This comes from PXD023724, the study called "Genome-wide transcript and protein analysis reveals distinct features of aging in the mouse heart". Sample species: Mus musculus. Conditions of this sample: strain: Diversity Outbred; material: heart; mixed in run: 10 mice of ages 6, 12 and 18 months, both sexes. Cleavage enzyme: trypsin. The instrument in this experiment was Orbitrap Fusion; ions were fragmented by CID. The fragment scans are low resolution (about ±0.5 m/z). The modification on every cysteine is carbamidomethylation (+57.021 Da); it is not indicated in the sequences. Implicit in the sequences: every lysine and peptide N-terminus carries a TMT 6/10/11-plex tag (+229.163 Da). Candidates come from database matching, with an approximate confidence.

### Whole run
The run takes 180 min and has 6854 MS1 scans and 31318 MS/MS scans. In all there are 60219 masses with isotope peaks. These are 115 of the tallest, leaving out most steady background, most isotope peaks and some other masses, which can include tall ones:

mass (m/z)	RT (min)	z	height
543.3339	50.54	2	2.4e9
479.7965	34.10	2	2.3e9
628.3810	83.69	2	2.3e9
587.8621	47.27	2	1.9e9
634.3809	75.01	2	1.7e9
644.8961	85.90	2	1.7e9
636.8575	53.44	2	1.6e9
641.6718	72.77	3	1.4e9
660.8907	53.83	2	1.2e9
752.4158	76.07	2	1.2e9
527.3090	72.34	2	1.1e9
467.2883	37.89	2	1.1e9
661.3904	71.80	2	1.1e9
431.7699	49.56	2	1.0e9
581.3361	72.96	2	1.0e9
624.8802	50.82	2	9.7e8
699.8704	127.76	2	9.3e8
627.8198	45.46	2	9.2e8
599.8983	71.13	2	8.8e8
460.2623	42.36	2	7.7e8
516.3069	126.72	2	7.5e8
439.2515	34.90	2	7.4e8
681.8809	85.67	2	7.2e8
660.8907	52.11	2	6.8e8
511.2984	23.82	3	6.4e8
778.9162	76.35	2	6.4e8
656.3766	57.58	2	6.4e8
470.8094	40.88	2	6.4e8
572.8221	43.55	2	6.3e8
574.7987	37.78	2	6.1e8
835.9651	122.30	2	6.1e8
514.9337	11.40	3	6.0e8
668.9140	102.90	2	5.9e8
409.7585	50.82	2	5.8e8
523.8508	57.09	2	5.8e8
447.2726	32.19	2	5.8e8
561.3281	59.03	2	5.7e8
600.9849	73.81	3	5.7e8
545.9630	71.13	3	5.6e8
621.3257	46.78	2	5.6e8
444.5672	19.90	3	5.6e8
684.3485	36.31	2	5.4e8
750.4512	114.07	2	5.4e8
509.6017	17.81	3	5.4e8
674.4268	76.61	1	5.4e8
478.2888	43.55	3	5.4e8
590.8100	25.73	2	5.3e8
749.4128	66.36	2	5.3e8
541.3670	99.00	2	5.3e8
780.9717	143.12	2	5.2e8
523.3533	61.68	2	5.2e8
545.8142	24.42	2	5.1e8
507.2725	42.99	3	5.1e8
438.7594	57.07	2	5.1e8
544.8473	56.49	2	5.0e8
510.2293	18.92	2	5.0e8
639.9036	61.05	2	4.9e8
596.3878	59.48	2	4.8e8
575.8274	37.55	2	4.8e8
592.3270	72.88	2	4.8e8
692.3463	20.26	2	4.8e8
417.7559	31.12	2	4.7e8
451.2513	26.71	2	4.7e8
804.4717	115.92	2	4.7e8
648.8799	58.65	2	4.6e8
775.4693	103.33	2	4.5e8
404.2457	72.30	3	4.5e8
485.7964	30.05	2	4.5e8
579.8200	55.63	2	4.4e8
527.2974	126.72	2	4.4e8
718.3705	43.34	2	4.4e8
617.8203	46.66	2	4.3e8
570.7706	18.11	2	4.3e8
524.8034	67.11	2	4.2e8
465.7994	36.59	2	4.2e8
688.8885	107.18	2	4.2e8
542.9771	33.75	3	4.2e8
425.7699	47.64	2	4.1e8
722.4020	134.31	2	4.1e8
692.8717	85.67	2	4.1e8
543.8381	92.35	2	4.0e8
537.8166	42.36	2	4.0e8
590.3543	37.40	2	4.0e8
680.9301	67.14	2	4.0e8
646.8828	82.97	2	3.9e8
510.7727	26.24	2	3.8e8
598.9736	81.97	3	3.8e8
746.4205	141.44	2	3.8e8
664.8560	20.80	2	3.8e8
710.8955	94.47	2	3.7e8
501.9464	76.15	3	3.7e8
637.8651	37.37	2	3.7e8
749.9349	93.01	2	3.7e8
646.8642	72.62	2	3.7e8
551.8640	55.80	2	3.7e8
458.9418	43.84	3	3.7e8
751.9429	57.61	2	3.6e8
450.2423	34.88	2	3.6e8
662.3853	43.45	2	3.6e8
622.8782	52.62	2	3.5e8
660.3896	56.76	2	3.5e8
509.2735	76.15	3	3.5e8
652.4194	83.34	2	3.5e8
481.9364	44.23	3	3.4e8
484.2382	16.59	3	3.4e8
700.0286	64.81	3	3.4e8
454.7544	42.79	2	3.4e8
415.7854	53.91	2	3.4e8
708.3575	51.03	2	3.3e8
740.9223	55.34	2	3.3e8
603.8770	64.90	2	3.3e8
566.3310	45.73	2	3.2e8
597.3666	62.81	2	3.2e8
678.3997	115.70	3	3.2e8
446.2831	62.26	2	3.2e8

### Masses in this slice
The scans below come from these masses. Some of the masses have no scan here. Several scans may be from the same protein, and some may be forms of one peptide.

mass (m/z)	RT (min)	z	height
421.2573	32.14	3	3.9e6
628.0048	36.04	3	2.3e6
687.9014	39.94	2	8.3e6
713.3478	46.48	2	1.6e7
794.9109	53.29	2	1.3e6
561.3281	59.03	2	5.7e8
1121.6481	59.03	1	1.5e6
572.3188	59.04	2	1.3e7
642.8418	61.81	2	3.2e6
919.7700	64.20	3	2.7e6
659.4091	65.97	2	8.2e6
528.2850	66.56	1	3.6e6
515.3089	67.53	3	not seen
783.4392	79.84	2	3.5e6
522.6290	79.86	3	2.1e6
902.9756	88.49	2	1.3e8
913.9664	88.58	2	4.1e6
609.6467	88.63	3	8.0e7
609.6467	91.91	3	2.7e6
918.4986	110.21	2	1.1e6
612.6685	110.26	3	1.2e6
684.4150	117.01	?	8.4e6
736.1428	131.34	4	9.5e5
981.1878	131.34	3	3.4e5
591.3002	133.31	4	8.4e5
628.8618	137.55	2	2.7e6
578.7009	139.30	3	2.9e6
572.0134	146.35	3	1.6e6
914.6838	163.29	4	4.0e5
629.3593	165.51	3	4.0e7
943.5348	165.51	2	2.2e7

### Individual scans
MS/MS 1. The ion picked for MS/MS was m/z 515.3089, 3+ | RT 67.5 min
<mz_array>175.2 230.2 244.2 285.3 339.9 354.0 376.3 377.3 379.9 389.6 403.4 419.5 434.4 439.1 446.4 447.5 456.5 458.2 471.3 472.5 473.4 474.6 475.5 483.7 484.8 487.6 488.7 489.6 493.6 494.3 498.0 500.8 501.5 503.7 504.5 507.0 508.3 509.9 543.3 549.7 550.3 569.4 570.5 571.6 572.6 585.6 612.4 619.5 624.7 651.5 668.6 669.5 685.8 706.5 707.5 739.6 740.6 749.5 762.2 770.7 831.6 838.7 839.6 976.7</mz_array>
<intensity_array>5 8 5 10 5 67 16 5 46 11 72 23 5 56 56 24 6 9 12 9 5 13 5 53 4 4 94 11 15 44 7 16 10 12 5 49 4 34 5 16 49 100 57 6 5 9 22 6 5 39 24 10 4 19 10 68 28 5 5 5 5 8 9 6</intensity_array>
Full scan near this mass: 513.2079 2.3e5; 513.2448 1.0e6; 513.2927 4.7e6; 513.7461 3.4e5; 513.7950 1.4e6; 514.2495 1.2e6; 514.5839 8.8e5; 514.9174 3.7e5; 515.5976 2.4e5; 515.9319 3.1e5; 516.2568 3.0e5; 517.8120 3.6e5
Interpretation: LPEHVAVPPTVR (99%)
Source protein: Alpha-sarcoglycan (Sgca, P82350)
Fragment ions:
175.2  y1
285.3  y5^2 or b3^2
354.0  b4^2
403.4  b5^2
439.1  b6^2
488.7  y9^2 or b7^2
569.4  y5 or b3
585.6  b9^2
668.6  y6
669.5  y6 M+1
685.8  b11^2
706.5  b4
707.5  b4 M+1
739.6  y7
740.6  y7 M+1
838.7  y8

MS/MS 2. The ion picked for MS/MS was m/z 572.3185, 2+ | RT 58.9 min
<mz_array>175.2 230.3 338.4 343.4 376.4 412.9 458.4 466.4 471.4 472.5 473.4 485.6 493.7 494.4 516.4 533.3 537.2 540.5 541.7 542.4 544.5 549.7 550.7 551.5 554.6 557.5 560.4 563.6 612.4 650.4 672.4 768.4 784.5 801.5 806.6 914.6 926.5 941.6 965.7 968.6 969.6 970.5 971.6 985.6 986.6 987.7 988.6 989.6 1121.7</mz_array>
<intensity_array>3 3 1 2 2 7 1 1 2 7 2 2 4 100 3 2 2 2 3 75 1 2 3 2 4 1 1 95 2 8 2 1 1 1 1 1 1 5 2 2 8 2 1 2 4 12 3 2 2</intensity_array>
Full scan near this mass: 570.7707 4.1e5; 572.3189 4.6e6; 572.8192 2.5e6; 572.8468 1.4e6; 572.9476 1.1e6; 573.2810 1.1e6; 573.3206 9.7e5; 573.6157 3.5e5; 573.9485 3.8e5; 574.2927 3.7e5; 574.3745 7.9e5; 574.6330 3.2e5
Interpretation: LELAQYR + a sodium ion in place of a proton (+21.982 Da) (site open) (90%)
Source protein: ATP synthase F(1) complex subunit alpha, mitochondrial (Atp5f1a, Q03265)
Fragment ions:
175.2  y1
343.4  b1
494.4  b2
563.6  precursor-18^2
650.4  y5
941.6  a6
969.6  b6
970.5  b6 M+1

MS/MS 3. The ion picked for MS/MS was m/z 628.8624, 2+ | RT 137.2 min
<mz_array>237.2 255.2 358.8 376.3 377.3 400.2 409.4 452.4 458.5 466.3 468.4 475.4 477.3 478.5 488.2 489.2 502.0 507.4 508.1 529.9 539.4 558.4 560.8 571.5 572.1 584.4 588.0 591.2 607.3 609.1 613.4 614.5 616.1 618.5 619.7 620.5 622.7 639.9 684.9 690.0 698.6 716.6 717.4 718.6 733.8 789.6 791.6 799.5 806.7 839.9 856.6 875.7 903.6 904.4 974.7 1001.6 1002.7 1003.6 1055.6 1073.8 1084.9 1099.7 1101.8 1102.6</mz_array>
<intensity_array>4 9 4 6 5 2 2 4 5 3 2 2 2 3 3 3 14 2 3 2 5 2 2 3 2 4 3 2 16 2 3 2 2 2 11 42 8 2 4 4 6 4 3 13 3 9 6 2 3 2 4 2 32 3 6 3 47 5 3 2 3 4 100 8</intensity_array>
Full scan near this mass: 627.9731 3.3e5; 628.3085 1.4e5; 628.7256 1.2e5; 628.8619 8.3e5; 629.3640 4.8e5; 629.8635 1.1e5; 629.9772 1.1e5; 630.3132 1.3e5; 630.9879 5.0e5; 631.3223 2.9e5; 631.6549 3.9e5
Interpretation: LDLFANVVH (99%)
Source protein: Isocitrate dehydrogenase [NAD] subunit, mitochondrial (Idh3b, Q91VA7)
Fragment ions:
237.2  y2-18
255.2  y2
458.5  b2
468.4  y4
539.4  y5
571.5  b3
619.7  precursor-18^2
718.6  b4
789.6  b5
799.5  y7
903.6  b6
904.4  b6 M+1
974.7  a7
1002.7  b7
1003.6  b7 M+1
1073.8  a8
1101.8  b8

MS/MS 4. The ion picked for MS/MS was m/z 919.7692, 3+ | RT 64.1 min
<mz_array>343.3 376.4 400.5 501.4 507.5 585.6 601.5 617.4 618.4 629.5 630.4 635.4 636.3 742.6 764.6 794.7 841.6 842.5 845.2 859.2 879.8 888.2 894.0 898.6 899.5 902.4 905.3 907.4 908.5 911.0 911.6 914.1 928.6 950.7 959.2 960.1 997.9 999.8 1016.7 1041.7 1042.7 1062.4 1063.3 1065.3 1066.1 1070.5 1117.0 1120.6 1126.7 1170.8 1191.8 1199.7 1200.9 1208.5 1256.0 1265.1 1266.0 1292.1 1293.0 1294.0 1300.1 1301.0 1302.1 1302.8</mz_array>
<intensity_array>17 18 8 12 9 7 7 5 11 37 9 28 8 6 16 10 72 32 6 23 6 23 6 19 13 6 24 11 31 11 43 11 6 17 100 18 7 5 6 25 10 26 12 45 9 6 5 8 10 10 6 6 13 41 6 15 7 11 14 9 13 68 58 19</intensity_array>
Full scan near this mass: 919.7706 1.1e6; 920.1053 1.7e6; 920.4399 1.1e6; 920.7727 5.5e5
Interpretation: LGTQPDSASSTYQENYEQMK with a sodium ion in place of a proton (+21.982 Da); the site is not settled (90%)
Source protein: Methylcrotonoyl-CoA carboxylase beta chain, mitochondrial (Mccc2, Q3ULD5)
Fragment ions:
343.3  b1
376.4  y1
400.5  b2
501.4  b3
507.5  y2
601.5  a4
617.4  y3-18
618.4  y3-17
629.5  b4
630.4  b4 M+1
635.4  y3
636.3  y3 M+1
742.6  y9^2
764.6  y4
841.6  b6
842.5  b6 M+1
859.2  b14^2
911.6  b7-17
914.1  precursor-18^3
928.6  b7
959.2  y14^2
999.8  b8
1016.7  y15^2
1041.7  y6
1042.7  y6 M+1
1062.4  b17^2
1065.3  y16^2
1170.8  y18-18^2
1191.8  b19^2
1302.8  y8-18

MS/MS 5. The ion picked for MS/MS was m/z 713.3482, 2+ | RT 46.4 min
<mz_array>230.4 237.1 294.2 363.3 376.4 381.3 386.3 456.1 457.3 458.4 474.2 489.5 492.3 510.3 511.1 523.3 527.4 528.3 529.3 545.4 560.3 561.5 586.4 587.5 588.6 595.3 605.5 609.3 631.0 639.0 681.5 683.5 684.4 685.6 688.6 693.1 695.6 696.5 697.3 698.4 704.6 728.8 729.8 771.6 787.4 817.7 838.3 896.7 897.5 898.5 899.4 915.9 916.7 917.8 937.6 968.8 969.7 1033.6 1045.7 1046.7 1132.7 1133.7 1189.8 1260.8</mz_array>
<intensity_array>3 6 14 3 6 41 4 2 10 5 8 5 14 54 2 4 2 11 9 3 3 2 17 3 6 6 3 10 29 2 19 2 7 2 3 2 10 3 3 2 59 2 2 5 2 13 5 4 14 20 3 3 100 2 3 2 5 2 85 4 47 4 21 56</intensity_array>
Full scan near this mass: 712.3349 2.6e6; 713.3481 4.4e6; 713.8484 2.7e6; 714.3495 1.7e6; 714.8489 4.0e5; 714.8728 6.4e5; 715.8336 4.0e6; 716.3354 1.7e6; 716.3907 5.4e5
Interpretation: VCVQTVESGAM[Oxidation] (99%)
Source protein: Isocitrate dehydrogenase [NADP], mitochondrial (Idh2, P54071)
Fragment ions:
237.1  y2
294.2  y3
363.3  y4-18
381.3  y4
489.5  b2
492.3  y5-18
510.3  y5
511.1  y5 M+1
588.6  b3
609.3  y6
688.6  a4
704.6  precursor-18^2
817.7  b5
898.5  b6-18
899.4  b6-18 M+1
916.7  b6
917.8  b6 M+1
937.6  y9
1045.7  b7
1046.7  b7 M+1
1132.7  b8
1133.7  b8 M+1
1189.8  b9
1260.8  b10

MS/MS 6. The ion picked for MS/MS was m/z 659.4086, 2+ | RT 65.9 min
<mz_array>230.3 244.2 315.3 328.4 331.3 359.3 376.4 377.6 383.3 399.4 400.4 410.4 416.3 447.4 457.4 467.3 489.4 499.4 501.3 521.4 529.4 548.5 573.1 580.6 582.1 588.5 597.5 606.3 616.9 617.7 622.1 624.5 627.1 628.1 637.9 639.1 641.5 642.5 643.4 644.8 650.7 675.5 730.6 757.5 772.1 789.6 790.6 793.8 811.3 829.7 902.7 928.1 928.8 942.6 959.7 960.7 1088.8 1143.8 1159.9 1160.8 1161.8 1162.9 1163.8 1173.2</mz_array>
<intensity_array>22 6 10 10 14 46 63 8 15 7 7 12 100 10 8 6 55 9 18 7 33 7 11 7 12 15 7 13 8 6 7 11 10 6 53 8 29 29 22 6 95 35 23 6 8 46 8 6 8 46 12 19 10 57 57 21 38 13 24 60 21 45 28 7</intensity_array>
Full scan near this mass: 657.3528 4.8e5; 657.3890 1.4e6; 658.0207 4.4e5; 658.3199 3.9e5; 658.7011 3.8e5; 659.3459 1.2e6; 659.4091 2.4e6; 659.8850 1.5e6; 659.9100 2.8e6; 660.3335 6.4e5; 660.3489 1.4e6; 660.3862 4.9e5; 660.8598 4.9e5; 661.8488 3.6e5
Interpretation: EGLNSVIK (99%)
Source protein: Tropomodulin-1 (Tmod1, P49813)
Fragment ions:
331.3  a1
359.3  b1
376.4  y1
377.6  y1 M+1
416.3  b2
489.4  y2
501.3  a3
529.4  b3
588.5  y3
650.7  precursor-18^2
675.5  y4
730.6  b5
789.6  y5
790.6  y5 M+1
829.7  b6
902.7  y6
942.6  b7
959.7  y7
960.7  y7 M+1

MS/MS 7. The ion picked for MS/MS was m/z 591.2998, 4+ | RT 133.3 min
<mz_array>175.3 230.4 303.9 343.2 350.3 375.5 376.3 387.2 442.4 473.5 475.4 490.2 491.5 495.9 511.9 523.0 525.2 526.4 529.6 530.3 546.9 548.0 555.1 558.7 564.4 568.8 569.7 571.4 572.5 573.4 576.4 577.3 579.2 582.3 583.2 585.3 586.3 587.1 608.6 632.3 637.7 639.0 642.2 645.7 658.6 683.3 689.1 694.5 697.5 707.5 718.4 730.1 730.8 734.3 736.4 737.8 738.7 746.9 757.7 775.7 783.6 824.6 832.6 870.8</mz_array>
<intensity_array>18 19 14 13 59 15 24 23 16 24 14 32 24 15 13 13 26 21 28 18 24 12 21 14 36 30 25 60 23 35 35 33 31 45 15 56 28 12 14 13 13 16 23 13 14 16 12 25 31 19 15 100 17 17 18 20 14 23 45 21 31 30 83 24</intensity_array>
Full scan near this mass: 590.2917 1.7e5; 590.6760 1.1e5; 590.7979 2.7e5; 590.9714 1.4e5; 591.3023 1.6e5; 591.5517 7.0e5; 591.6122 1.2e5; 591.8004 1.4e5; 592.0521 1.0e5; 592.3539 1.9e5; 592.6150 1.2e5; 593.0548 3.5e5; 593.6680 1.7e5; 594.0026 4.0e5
Interpretation: LVEWIVVQCGPDVGRPDR with a calcium ion in place of two protons (+37.947 Da) (unlocalised) (90%)
Source protein: Transgelin (Tagln, P37804)
Fragment ions:
175.3  y1
343.2  b1
350.3  y6^2
387.2  y3
442.4  b2
475.4  y8^2
571.4  b3
572.5  b3 M+1
587.1  precursor-18^4
697.5  y12^2
707.5  b10^2
746.9  y13^2 or b11-18^2
757.7  b4
832.6  b12^2

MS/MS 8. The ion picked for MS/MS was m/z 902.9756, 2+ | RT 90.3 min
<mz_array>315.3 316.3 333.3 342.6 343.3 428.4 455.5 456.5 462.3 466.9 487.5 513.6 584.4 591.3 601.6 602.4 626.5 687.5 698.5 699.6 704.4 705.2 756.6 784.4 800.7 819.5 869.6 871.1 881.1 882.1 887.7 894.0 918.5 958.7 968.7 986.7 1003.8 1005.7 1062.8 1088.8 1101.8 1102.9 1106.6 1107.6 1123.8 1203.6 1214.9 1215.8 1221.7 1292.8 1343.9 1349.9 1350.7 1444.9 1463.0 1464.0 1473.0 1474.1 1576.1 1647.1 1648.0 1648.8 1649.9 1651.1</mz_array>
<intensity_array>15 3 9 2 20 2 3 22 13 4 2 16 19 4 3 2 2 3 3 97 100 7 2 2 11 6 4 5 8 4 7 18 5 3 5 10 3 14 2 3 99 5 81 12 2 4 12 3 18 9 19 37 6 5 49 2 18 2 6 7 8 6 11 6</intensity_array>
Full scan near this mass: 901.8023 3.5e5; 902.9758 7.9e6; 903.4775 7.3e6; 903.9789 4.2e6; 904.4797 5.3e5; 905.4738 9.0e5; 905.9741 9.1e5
Interpretation: ILGADTSVDLEETGR (99%)
Source protein: ATP synthase F(1) complex subunit alpha, mitochondrial (Atp5f1a, Q03265)
Fragment ions:
315.3  a1 or y3-18
333.3  y3
343.3  b1
428.4  a2
456.5  b2
462.3  y4
513.6  b3
584.4  b4
591.3  y5
687.5  y6-17
699.6  b5
704.4  y6
705.2  y6 M+1
800.7  b6
819.5  y7
869.6  b7-18
887.7  b7
894.0  precursor-18^2
918.5  y8
958.7  a8
968.7  b8-18
986.7  b8
1005.7  y9
1088.8  y10-18
1101.8  b9
1102.9  b9 M+1
1106.6  y10
1107.6  y10 M+1
1203.6  y11-18
1214.9  b10
1215.8  b10 M+1
1221.7  y11
1292.8  y12
1343.9  b11
1349.9  y13
1350.7  y13 M+1
1463.0  y14
1464.0  y14 M+1
1473.0  b12
1474.1  b12 M+1

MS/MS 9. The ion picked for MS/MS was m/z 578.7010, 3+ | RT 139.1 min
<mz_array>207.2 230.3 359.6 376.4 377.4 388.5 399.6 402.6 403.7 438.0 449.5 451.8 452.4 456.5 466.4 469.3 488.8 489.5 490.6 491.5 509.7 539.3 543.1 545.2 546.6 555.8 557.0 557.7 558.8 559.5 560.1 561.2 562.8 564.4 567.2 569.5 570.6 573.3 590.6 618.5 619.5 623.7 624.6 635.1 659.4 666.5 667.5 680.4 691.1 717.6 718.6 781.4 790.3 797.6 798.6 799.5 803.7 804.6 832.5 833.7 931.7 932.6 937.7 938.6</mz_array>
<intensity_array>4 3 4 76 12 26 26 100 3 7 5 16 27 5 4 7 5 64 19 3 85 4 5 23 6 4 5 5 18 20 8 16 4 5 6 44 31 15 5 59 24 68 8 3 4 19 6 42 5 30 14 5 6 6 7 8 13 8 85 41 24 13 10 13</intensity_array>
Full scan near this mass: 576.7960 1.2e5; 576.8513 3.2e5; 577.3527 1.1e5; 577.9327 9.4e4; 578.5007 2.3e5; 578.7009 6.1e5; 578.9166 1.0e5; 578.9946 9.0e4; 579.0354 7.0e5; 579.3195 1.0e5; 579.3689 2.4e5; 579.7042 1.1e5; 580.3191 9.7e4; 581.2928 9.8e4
Interpretation: LILPHVDVQ[Deamidated]LK (99%)
Source protein: Isocitrate dehydrogenase [NADP], mitochondrial (Idh2, P54071)
Fragment ions:
376.4  y1
377.4  y1 M+1
402.6  b5^2
451.8  b6^2
456.5  b2
466.4  y6^2
489.5  y2
490.6  y2 M+1
509.7  b7^2
558.8  b8^2
569.5  b3
618.5  y3
619.5  y3 M+1
623.7  b9^2
666.5  b4
667.5  b4 M+1
717.6  y4
718.6  y4 M+1
803.7  b5
804.6  b5 M+1
832.5  y5
833.7  y5 M+1
931.7  y6
932.6  y6 M+1

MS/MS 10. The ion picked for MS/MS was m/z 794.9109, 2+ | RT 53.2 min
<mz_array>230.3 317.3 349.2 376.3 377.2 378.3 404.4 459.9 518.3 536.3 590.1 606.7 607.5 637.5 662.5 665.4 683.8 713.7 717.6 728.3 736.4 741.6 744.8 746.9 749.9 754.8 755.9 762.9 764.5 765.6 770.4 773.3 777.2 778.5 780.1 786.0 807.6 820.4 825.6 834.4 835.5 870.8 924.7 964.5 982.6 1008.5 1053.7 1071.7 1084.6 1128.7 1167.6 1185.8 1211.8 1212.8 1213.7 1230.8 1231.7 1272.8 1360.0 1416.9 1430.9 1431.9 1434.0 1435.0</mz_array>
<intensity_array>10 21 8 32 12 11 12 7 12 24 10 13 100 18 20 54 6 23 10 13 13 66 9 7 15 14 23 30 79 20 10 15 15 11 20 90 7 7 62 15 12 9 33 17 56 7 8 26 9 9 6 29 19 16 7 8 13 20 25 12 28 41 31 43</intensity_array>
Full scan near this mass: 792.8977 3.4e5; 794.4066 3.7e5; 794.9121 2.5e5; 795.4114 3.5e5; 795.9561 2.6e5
Interpretation: SSGGFVW[Dioxidation]ACK (90%)
Source protein: Isocitrate dehydrogenase [NADP], mitochondrial (Idh2, P54071)
Fragment ions:
317.3  b1
376.3  y1 or a2
404.4  b2
518.3  b4
536.3  y2
607.5  y3
665.4  b5
764.5  b6
765.6  b6 M+1
786.0  precursor-18^2
807.6  y4-18
825.6  y4
924.7  y5
964.5  b7-18
982.6  b7
1053.7  b8
1071.7  y6
1128.7  y7
1185.8  y8
1272.8  y9

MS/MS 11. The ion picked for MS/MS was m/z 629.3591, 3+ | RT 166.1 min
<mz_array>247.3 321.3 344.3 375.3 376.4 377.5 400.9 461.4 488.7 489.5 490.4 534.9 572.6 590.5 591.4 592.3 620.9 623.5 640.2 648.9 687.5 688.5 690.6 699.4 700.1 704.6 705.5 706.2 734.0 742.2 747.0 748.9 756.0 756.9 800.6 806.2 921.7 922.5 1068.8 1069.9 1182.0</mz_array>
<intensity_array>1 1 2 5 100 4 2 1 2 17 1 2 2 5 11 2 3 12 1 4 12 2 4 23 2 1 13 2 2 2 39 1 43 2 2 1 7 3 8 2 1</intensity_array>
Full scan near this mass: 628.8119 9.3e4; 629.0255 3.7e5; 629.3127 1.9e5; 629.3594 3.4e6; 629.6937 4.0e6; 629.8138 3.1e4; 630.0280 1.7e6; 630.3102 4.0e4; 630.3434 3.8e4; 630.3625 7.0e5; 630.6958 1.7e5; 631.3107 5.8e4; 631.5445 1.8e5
Interpretation: FLNTTDFLDTIK (99%)
Source protein: Isocitrate dehydrogenase [NADP], mitochondrial (Idh2, P54071)
Fragment ions:
376.4  y1
489.5  y2
534.9  b7^2
590.5  y3
591.4  y8^2 or b8^2
623.5  precursor-18^3
648.9  b9^2
687.5  b4-18 or y4-18
699.4  b10^2 or y10^2
705.5  y4 or b4
800.6  y5-18
921.7  b6
1068.8  b7
1069.9  b7 M+1

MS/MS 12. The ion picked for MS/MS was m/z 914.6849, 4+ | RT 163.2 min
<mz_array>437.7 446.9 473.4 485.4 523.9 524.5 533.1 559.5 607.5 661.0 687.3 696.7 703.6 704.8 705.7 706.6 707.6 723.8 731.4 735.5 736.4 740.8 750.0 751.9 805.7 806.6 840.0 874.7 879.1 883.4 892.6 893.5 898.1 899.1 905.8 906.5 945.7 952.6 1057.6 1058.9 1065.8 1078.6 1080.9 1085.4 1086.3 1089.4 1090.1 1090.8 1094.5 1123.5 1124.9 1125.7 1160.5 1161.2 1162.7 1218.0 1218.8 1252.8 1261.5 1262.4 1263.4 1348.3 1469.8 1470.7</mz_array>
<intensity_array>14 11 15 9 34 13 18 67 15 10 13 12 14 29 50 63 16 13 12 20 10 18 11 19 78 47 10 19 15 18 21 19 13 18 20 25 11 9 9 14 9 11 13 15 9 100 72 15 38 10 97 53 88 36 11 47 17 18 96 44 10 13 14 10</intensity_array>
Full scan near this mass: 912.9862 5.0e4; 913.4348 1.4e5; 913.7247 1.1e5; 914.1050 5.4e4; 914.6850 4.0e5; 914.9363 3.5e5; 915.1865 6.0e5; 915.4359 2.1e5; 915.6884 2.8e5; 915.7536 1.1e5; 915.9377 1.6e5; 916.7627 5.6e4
Interpretation: no reliable match

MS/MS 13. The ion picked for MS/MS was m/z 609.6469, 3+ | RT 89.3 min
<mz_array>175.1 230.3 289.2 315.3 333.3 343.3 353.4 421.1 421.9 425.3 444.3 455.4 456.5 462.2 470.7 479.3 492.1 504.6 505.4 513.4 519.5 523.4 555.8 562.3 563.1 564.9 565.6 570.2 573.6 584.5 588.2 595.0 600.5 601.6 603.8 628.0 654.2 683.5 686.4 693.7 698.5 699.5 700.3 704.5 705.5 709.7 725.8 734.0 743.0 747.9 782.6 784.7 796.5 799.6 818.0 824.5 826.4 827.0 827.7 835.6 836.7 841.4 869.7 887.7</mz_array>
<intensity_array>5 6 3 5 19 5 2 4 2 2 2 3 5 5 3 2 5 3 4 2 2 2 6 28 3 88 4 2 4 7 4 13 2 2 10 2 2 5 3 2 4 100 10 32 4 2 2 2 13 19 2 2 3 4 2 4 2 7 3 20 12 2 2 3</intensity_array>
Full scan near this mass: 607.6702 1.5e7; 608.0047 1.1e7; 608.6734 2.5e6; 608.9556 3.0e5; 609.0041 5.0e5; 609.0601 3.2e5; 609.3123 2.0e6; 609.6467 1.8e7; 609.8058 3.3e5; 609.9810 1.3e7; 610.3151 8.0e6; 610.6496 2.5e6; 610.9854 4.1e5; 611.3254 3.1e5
Relative to scan 8, the neutral mass is about 21.98 Da heavier. The peaks in common include that scan's b1, b2, b4, b5, b7, y3 and y6. Shifted by that mass: that scan's y7 to 841.4.
Interpretation: ILGADTSVDLEETGR and a sodium ion in place of a proton (+21.982 Da), position not fixed by the fragments (90%)
Source protein: ATP synthase F(1) complex subunit alpha, mitochondrial (Atp5f1a, Q03265)
Fragment ions:
175.1  y1
333.3  y3
343.3  b1
456.5  b2
562.3  b9^2
564.9  y10^2
584.5  b4
603.8  precursor-18^3
683.5  b11^2
699.5  b5
700.3  b5 M+1
704.5  y6
705.5  y6 M+1
743.0  y14^2
747.9  b12^2
827.0  b14^2
841.4  y7
887.7  b7

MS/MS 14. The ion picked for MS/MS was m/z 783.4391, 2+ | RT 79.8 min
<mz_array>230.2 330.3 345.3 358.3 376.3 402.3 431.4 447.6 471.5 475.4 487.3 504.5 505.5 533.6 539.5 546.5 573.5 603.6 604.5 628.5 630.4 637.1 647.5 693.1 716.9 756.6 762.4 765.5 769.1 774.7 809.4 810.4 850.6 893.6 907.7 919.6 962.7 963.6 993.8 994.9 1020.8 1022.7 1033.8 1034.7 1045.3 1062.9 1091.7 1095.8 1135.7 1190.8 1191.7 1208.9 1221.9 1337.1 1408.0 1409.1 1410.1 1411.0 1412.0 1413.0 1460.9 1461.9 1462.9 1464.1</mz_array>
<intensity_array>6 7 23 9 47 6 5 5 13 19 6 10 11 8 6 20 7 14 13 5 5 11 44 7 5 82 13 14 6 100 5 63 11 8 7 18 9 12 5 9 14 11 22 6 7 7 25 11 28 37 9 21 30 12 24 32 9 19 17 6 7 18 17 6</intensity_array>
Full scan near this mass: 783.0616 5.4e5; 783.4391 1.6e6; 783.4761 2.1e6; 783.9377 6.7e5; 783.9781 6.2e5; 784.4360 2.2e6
Interpretation: DGMNYPIAVK (99%)
Source protein: L-2-hydroxyglutarate dehydrogenase, mitochondrial (L2hgdh, Q91YP0)
Fragment ions:
345.3  b1
358.3  y1-18
376.3  y1
402.3  b2
475.4  y2
505.5  a3
533.6  b3
546.5  y3
630.4  b4-17
647.5  b4
756.6  y5
774.7  precursor-18^2
810.4  b5
907.7  b6
919.6  y6
1020.8  b7
1033.8  y7
1034.7  y7 M+1
1091.7  b8
1190.8  b9
1191.7  b9 M+1
1221.9  y9

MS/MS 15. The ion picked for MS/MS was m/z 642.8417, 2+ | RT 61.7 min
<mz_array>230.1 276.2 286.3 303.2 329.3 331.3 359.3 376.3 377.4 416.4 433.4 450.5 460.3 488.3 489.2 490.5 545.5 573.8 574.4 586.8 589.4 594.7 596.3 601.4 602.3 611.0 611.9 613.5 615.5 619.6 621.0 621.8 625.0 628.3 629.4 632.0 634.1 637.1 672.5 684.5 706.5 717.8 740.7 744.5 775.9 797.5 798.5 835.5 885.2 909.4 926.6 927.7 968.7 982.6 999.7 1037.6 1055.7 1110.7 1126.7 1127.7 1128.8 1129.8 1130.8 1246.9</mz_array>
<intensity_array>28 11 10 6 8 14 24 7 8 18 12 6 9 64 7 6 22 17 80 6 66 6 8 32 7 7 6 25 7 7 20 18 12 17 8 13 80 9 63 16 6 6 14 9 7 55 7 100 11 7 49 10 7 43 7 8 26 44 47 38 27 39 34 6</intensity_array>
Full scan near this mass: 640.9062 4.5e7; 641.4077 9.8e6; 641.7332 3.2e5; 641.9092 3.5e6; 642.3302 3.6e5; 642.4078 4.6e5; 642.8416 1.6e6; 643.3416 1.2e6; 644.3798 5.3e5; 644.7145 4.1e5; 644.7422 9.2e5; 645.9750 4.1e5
Interpretation: EELAYFQR (99%)
Source protein: Rab-interacting lysosomal protein (Rilp, Q5ND29)
Fragment ions:
286.3  y2-17
303.2  y2
331.3  a1
359.3  b1
433.4  y3-17
450.5  y3
460.3  a2
488.3  b2
489.2  b2 M+1
596.3  y4-17
601.4  b3
602.3  b3 M+1
613.5  y4
634.1  precursor-18^2
672.5  b4
684.5  y5
797.5  y6
798.5  y6 M+1
835.5  b5
926.6  y7
927.7  y7 M+1
982.6  b6
1110.7  b7

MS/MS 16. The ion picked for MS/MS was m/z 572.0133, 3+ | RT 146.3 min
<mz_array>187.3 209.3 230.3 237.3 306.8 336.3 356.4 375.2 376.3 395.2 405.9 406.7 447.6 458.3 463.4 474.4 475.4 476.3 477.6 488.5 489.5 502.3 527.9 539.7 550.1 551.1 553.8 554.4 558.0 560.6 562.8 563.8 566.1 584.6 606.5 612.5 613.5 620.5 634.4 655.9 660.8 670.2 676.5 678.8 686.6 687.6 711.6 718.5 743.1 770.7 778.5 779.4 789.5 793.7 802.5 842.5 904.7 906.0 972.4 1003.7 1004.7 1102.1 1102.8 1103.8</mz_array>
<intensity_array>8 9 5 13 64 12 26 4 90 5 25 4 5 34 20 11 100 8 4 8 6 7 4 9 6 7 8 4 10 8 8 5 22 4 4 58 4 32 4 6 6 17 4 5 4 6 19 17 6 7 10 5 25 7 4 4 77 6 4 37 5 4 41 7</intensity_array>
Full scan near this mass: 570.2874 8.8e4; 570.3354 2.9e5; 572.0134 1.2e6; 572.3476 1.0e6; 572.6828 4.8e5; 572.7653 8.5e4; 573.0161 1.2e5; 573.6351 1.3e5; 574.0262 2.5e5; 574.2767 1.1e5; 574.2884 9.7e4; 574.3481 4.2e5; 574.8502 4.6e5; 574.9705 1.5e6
Interpretation: LDLFAN[Deamidated]VVHVK (99%)
Source protein: Isocitrate dehydrogenase [NAD] subunit, mitochondrial (Idh3b, Q91VA7)
Fragment ions:
306.8  y3^2
356.4  y4^2
376.3  y1
405.9  y5^2
458.3  b2 or y10^3
463.4  y6^2
475.4  y2
476.3  y2 M+1
566.1  precursor-18^3
612.5  y3
613.5  y3 M+1
620.5  b9^2
670.2  b10^2
686.6  y10^2
711.6  y4
718.5  b4
789.5  b5
904.7  b6
1003.7  b7
1004.7  b7 M+1
1102.8  b8
1103.8  b8 M+1

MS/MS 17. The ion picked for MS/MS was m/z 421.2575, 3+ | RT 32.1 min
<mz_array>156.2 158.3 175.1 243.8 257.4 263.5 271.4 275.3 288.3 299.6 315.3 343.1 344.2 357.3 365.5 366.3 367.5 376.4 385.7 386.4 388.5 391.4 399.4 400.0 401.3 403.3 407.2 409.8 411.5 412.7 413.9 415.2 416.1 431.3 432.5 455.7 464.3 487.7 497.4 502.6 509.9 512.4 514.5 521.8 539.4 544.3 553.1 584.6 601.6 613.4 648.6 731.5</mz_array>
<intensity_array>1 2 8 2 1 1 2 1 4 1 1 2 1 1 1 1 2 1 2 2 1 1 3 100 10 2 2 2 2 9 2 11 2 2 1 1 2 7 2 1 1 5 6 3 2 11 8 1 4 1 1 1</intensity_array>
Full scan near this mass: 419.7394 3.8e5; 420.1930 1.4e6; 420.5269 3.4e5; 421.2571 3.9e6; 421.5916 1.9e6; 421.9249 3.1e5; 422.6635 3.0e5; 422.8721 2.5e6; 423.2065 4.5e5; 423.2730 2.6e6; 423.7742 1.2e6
Interpretation: RQM[Oxidation]SLLLR (99%)
Source protein: ATP synthase F(1) complex subunit alpha, mitochondrial (Atp5f1a, Q03265)
Fragment ions:
158.3  y1-17
175.1  y1
288.3  y2
401.3  y3
415.2  precursor-18^3
544.3  b7^2
601.6  y5

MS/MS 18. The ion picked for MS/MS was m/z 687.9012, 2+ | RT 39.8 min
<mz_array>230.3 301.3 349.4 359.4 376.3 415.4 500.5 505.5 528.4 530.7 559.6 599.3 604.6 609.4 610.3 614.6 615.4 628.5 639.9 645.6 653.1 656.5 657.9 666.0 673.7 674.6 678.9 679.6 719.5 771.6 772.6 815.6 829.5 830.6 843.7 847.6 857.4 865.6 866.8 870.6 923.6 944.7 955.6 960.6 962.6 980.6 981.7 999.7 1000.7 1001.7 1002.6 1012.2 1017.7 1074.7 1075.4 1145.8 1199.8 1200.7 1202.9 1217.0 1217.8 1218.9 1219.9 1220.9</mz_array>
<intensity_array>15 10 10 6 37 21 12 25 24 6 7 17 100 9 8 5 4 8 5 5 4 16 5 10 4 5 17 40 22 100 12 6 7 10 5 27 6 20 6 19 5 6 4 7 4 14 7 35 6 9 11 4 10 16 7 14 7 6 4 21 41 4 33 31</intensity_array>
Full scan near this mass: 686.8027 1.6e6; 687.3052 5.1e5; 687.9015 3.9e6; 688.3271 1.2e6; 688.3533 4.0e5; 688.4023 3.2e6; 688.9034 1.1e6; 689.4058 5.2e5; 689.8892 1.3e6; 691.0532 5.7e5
Interpretation: ANIQDVEK (99%)
Source protein: High mobility group nucleosome-binding domain-containing protein 5 (Hmgn5, Q9JL35)
Fragment ions:
301.3  b1
359.4  y1-17
376.3  y1
415.4  b2
500.5  a3
505.5  y2
528.4  b3
604.6  y3
628.5  a4
656.5  b4
678.9  precursor-18^2
719.5  y4
771.6  b5
772.6  b5 M+1
829.5  y5-18
830.6  y5-17
847.6  y5
870.6  b6
960.6  y6
999.7  b7
1000.7  b7 M+1
1074.7  y7

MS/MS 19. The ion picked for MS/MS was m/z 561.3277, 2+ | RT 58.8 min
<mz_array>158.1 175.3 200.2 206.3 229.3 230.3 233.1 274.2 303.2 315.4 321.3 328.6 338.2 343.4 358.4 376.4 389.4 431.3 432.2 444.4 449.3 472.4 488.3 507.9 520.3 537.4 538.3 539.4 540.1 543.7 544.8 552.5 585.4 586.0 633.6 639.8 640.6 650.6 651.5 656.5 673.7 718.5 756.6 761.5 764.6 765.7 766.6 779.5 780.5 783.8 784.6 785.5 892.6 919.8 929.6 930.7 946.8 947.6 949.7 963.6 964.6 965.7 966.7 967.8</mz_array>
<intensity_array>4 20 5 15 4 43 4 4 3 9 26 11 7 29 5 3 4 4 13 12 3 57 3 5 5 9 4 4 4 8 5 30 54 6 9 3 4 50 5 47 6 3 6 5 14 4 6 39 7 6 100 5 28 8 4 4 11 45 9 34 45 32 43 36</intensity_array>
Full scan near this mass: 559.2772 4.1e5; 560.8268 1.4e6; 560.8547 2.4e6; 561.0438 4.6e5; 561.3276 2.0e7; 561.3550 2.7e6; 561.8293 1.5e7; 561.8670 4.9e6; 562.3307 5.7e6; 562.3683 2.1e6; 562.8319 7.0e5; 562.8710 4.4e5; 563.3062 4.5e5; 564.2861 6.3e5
Relative to scan 2, this peptide measures about 21.98 Da lighter. Recurring here: scan 2's b1, y1 and y5. Shifted by that mass: that scan's b2 to 472.4, b6 to 947.6.
Interpretation: LELAQYR (99%)
Source protein: ATP synthase F(1) complex subunit alpha, mitochondrial (Atp5f1a, Q03265)
Fragment ions:
158.1  y1-17
175.3  y1
315.4  a1
321.3  y2-17
338.2  y2
343.4  b1
444.4  a2
449.3  y3-17
472.4  b2
520.3  y4-17
537.4  y4
538.3  y4 M+1
552.5  precursor-18^2
585.4  b3
650.6  y5
651.5  y5 M+1
656.5  b4
756.6  a5
761.5  y6-18
766.6  b5-18
779.5  y6
780.5  y6 M+1
784.6  b5
785.5  b5 M+1
929.6  b6-18
947.6  b6

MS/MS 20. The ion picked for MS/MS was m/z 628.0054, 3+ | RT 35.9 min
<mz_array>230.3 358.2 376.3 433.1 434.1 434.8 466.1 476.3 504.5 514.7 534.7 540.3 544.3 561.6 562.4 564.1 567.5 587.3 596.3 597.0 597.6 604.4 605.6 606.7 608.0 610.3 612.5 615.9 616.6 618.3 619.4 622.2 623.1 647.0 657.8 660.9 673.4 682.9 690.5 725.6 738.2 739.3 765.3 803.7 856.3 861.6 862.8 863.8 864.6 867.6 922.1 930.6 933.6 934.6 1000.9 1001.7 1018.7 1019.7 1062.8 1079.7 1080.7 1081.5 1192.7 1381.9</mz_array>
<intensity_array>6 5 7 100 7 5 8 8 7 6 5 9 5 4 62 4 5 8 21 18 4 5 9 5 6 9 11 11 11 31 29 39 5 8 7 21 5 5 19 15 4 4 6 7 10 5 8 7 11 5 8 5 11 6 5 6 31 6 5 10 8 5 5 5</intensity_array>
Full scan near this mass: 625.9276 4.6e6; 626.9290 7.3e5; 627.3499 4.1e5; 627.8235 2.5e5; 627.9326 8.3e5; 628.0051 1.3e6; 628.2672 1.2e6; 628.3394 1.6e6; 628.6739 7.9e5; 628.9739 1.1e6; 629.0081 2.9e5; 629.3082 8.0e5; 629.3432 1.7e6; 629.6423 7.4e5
Interpretation: RDFTDSQLQEGK (99%)
Source protein: Transgelin (Tagln, P37804)
Fragment ions:
376.3  y1
433.1  b5^2
476.3  b6^2
540.3  b7^2
562.4  y3
567.5  y8^2
597.0  b8^2
618.3  y9^2
622.2  precursor-18^3
660.9  b9^2
673.4  y4-17
690.5  y4
725.6  b10^2
803.7  y5
864.6  b5
933.6  b6-18
1001.7  y7-17
1018.7  y7
1019.7  y7 M+1
1079.7  b7
1080.7  b7 M+1
1192.7  b8
1381.9  y10

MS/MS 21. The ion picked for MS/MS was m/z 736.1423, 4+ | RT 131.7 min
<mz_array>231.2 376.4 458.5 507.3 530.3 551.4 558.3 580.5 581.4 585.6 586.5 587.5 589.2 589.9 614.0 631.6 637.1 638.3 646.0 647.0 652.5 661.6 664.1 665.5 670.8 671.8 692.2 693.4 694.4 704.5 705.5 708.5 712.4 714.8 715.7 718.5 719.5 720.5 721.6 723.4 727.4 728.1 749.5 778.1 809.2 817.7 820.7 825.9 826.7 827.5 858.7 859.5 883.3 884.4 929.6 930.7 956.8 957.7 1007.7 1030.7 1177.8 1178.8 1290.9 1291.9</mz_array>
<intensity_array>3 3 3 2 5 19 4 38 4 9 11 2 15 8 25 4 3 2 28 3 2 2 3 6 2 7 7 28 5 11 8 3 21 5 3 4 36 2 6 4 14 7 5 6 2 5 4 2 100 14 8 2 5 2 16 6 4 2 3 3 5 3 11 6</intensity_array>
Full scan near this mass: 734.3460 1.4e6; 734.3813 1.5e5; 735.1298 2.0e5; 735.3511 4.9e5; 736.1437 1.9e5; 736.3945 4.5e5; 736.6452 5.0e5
Interpretation: VEGAFPVTM[Oxidation]LPGDGVGPELM[Oxidation]HAVK (99%)
Source protein: Isocitrate dehydrogenase [NAD] subunit, mitochondrial (Idh3b, Q91VA7)
Fragment ions:
376.4  y1
551.4  y14^3
585.6  y8^2
586.5  b4
587.5  b4 M+1
589.2  y15^3
614.0  y9^2
646.0  b10^2
665.5  y4-18
749.5  y12^2
778.1  y13^2
809.2  b14^2
826.7  y14^2
858.7  b15^2
883.3  y15^2
929.6  b7
930.7  b7 M+1
956.8  y16^2
1030.7  b8
1177.8  b9
1290.9  b10
1291.9  b10 M+1

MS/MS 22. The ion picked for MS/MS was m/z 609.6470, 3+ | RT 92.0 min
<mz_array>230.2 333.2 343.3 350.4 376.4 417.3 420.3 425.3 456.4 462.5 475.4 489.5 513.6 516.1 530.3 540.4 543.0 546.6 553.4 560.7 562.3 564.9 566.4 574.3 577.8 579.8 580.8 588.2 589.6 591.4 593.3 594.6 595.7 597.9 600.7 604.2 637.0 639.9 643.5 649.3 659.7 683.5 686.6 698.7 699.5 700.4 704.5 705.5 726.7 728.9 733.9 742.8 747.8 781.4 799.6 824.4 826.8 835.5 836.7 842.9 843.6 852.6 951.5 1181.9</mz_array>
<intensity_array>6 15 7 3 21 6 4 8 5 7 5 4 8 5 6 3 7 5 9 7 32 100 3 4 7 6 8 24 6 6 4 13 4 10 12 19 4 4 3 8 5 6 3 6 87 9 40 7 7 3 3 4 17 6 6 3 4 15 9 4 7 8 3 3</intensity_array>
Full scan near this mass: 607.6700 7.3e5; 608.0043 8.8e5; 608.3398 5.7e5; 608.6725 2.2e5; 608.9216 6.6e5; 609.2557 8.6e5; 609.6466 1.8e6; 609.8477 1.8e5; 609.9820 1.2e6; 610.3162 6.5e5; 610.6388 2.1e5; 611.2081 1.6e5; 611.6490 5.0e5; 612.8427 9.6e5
Same precursor as scan 13, but 3 min later. A modification may sit on another residue here, which would move the fragments between the two sites. The peaks in common include scan 13's b1, b2, b5, b11^2, b12^2, y3 and y10^2.
Interpretation: ILGADTSVDLEETGR with a sodium ion in place of a proton (+21.982 Da); the site is not settled (90%)
Source protein: ATP synthase F(1) complex subunit alpha, mitochondrial (Atp5f1a, Q03265)
Fragment ions:
333.2  y3
343.3  b1
456.4  b2
462.5  y4
513.6  b3
564.9  y10^2
683.5  b11^2
686.6  y13^2
699.5  b5
700.4  b5 M+1
747.8  b12^2

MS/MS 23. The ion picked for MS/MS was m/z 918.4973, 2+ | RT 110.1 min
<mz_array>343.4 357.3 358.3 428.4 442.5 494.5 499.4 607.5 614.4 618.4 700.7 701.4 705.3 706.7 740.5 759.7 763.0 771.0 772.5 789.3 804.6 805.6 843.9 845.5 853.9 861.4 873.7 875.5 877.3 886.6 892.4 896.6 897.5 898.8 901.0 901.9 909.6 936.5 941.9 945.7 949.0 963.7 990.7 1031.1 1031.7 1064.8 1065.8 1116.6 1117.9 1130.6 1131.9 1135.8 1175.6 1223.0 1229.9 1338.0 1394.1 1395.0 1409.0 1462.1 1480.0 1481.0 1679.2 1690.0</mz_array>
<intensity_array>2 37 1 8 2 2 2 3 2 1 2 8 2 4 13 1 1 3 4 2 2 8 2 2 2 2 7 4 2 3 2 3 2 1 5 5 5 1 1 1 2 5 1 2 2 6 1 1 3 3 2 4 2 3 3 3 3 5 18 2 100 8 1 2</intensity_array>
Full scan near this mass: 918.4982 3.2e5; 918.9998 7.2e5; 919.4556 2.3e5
Interpretation: YTIVVSATASDAAPLQ (99%)
Source protein: ATP synthase F(1) complex subunit alpha, mitochondrial (Atp5f1a, Q03265)
Fragment ions:
357.3  y3
358.3  y3 M+1
428.4  y4
494.5  b2
499.4  y5
607.5  b3
701.4  y7
706.7  b4
740.5  b13^2
772.5  y8
805.6  b5
909.6  precursor-18^2
945.7  b7-18
963.7  b7
1031.7  y11
1064.8  b8
1065.8  b8 M+1
1117.9  b9-18
1130.6  y12
1135.8  b9
1223.0  b10
1229.9  y13
1338.0  b11
1409.0  b12
1480.0  b13
1481.0  b13 M+1
1690.0  b15

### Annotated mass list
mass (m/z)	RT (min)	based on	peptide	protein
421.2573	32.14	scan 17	RQM[Oxidation]SLLLR	Atp5f1a
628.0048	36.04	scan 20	RDFTDSQLQEGK	Tagln
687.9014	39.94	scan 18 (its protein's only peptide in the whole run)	ANIQDVEK	Hmgn5 (rests on one peptide)
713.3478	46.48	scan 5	VCVQTVESGAM[Oxidation]	Idh2
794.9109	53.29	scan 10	SSGGFVW[Dioxidation]ACK	Idh2
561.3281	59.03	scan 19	LELAQYR	Atp5f1a
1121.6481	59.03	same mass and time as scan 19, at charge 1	LELAQYR	Atp5f1a
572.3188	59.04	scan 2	LELAQYR and a sodium ion in place of a proton (+21.982 Da), position not fixed by the fragments	Atp5f1a
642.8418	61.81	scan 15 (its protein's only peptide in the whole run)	EELAYFQR	Rilp (rests on one peptide)
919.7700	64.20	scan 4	LGTQPDSASSTYQENYEQMK plus a sodium ion in place of a proton (+21.982 Da), site not determined	Mccc2
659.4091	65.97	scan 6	EGLNSVIK	Tmod1
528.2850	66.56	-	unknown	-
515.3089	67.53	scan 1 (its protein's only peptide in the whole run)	LPEHVAVPPTVR	Sgca (rests on one peptide)
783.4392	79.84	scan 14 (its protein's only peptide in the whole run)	DGMNYPIAVK	L2hgdh (rests on one peptide)
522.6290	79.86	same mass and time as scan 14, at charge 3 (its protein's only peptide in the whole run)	DGMNYPIAVK	L2hgdh (rests on one peptide)
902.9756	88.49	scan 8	ILGADTSVDLEETGR	Atp5f1a
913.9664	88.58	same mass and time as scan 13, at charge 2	ILGADTSVDLEETGR + a sodium ion in place of a proton (+21.982 Da) (site open)	Atp5f1a
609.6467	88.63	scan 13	ILGADTSVDLEETGR and a sodium ion in place of a proton (+21.982 Da), position not fixed by the fragments	Atp5f1a
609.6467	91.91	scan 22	ILGADTSVDLEETGR + a sodium ion in place of a proton (+21.982 Da) (site open)	Atp5f1a
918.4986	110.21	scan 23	YTIVVSATASDAAPLQ	Atp5f1a
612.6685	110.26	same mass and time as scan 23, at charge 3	YTIVVSATASDAAPLQ	Atp5f1a
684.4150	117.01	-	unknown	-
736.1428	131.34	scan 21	VEGAFPVTM[Oxidation]LPGDGVGPELM[Oxidation]HAVK	Idh3b
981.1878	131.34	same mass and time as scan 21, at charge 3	VEGAFPVTM[Oxidation]LPGDGVGPELM[Oxidation]HAVK	Idh3b
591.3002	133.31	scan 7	LVEWIVVQCGPDVGRPDR plus a calcium ion in place of two protons (+37.947 Da), site not determined	Tagln
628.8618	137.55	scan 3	LDLFANVVH	Idh3b
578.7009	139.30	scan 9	LILPHVDVQ[Deamidated]LK	Idh2
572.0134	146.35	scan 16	LDLFAN[Deamidated]VVHVK	Idh3b
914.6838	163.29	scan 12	unknown	-
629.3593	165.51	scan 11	FLNTTDFLDTIK	Idh2
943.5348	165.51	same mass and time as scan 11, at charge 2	FLNTTDFLDTIK	Idh2

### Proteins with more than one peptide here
- Scans 2, 8, 13, 17, 19, 22 and 23: 4 peptides of ATP synthase F(1) complex subunit alpha, mitochondrial (Atp5f1a, Q03265). These scans cover residues 59-73, 271-286, 322-329 and 435-441 of its 553 residues.
- Scans 3, 16 and 21: 3 peptides of Isocitrate dehydrogenase [NAD] subunit, mitochondrial (Idh3b, Q91VA7). These scans cover residues 44-67 and 135-145 of its 384 residues.
- Scans 5, 9, 10 and 11: 4 peptides of Isocitrate dehydrogenase [NADP], mitochondrial (Idh2, P54071). These scans cover residues 70-80, 300-309, 401-411 and 431-442 of its 452 residues.
- Scans 7 and 20: 2 peptides of Transgelin (Tagln, P37804). These scans cover residues 30-47 and 161-172 of its 201 residues.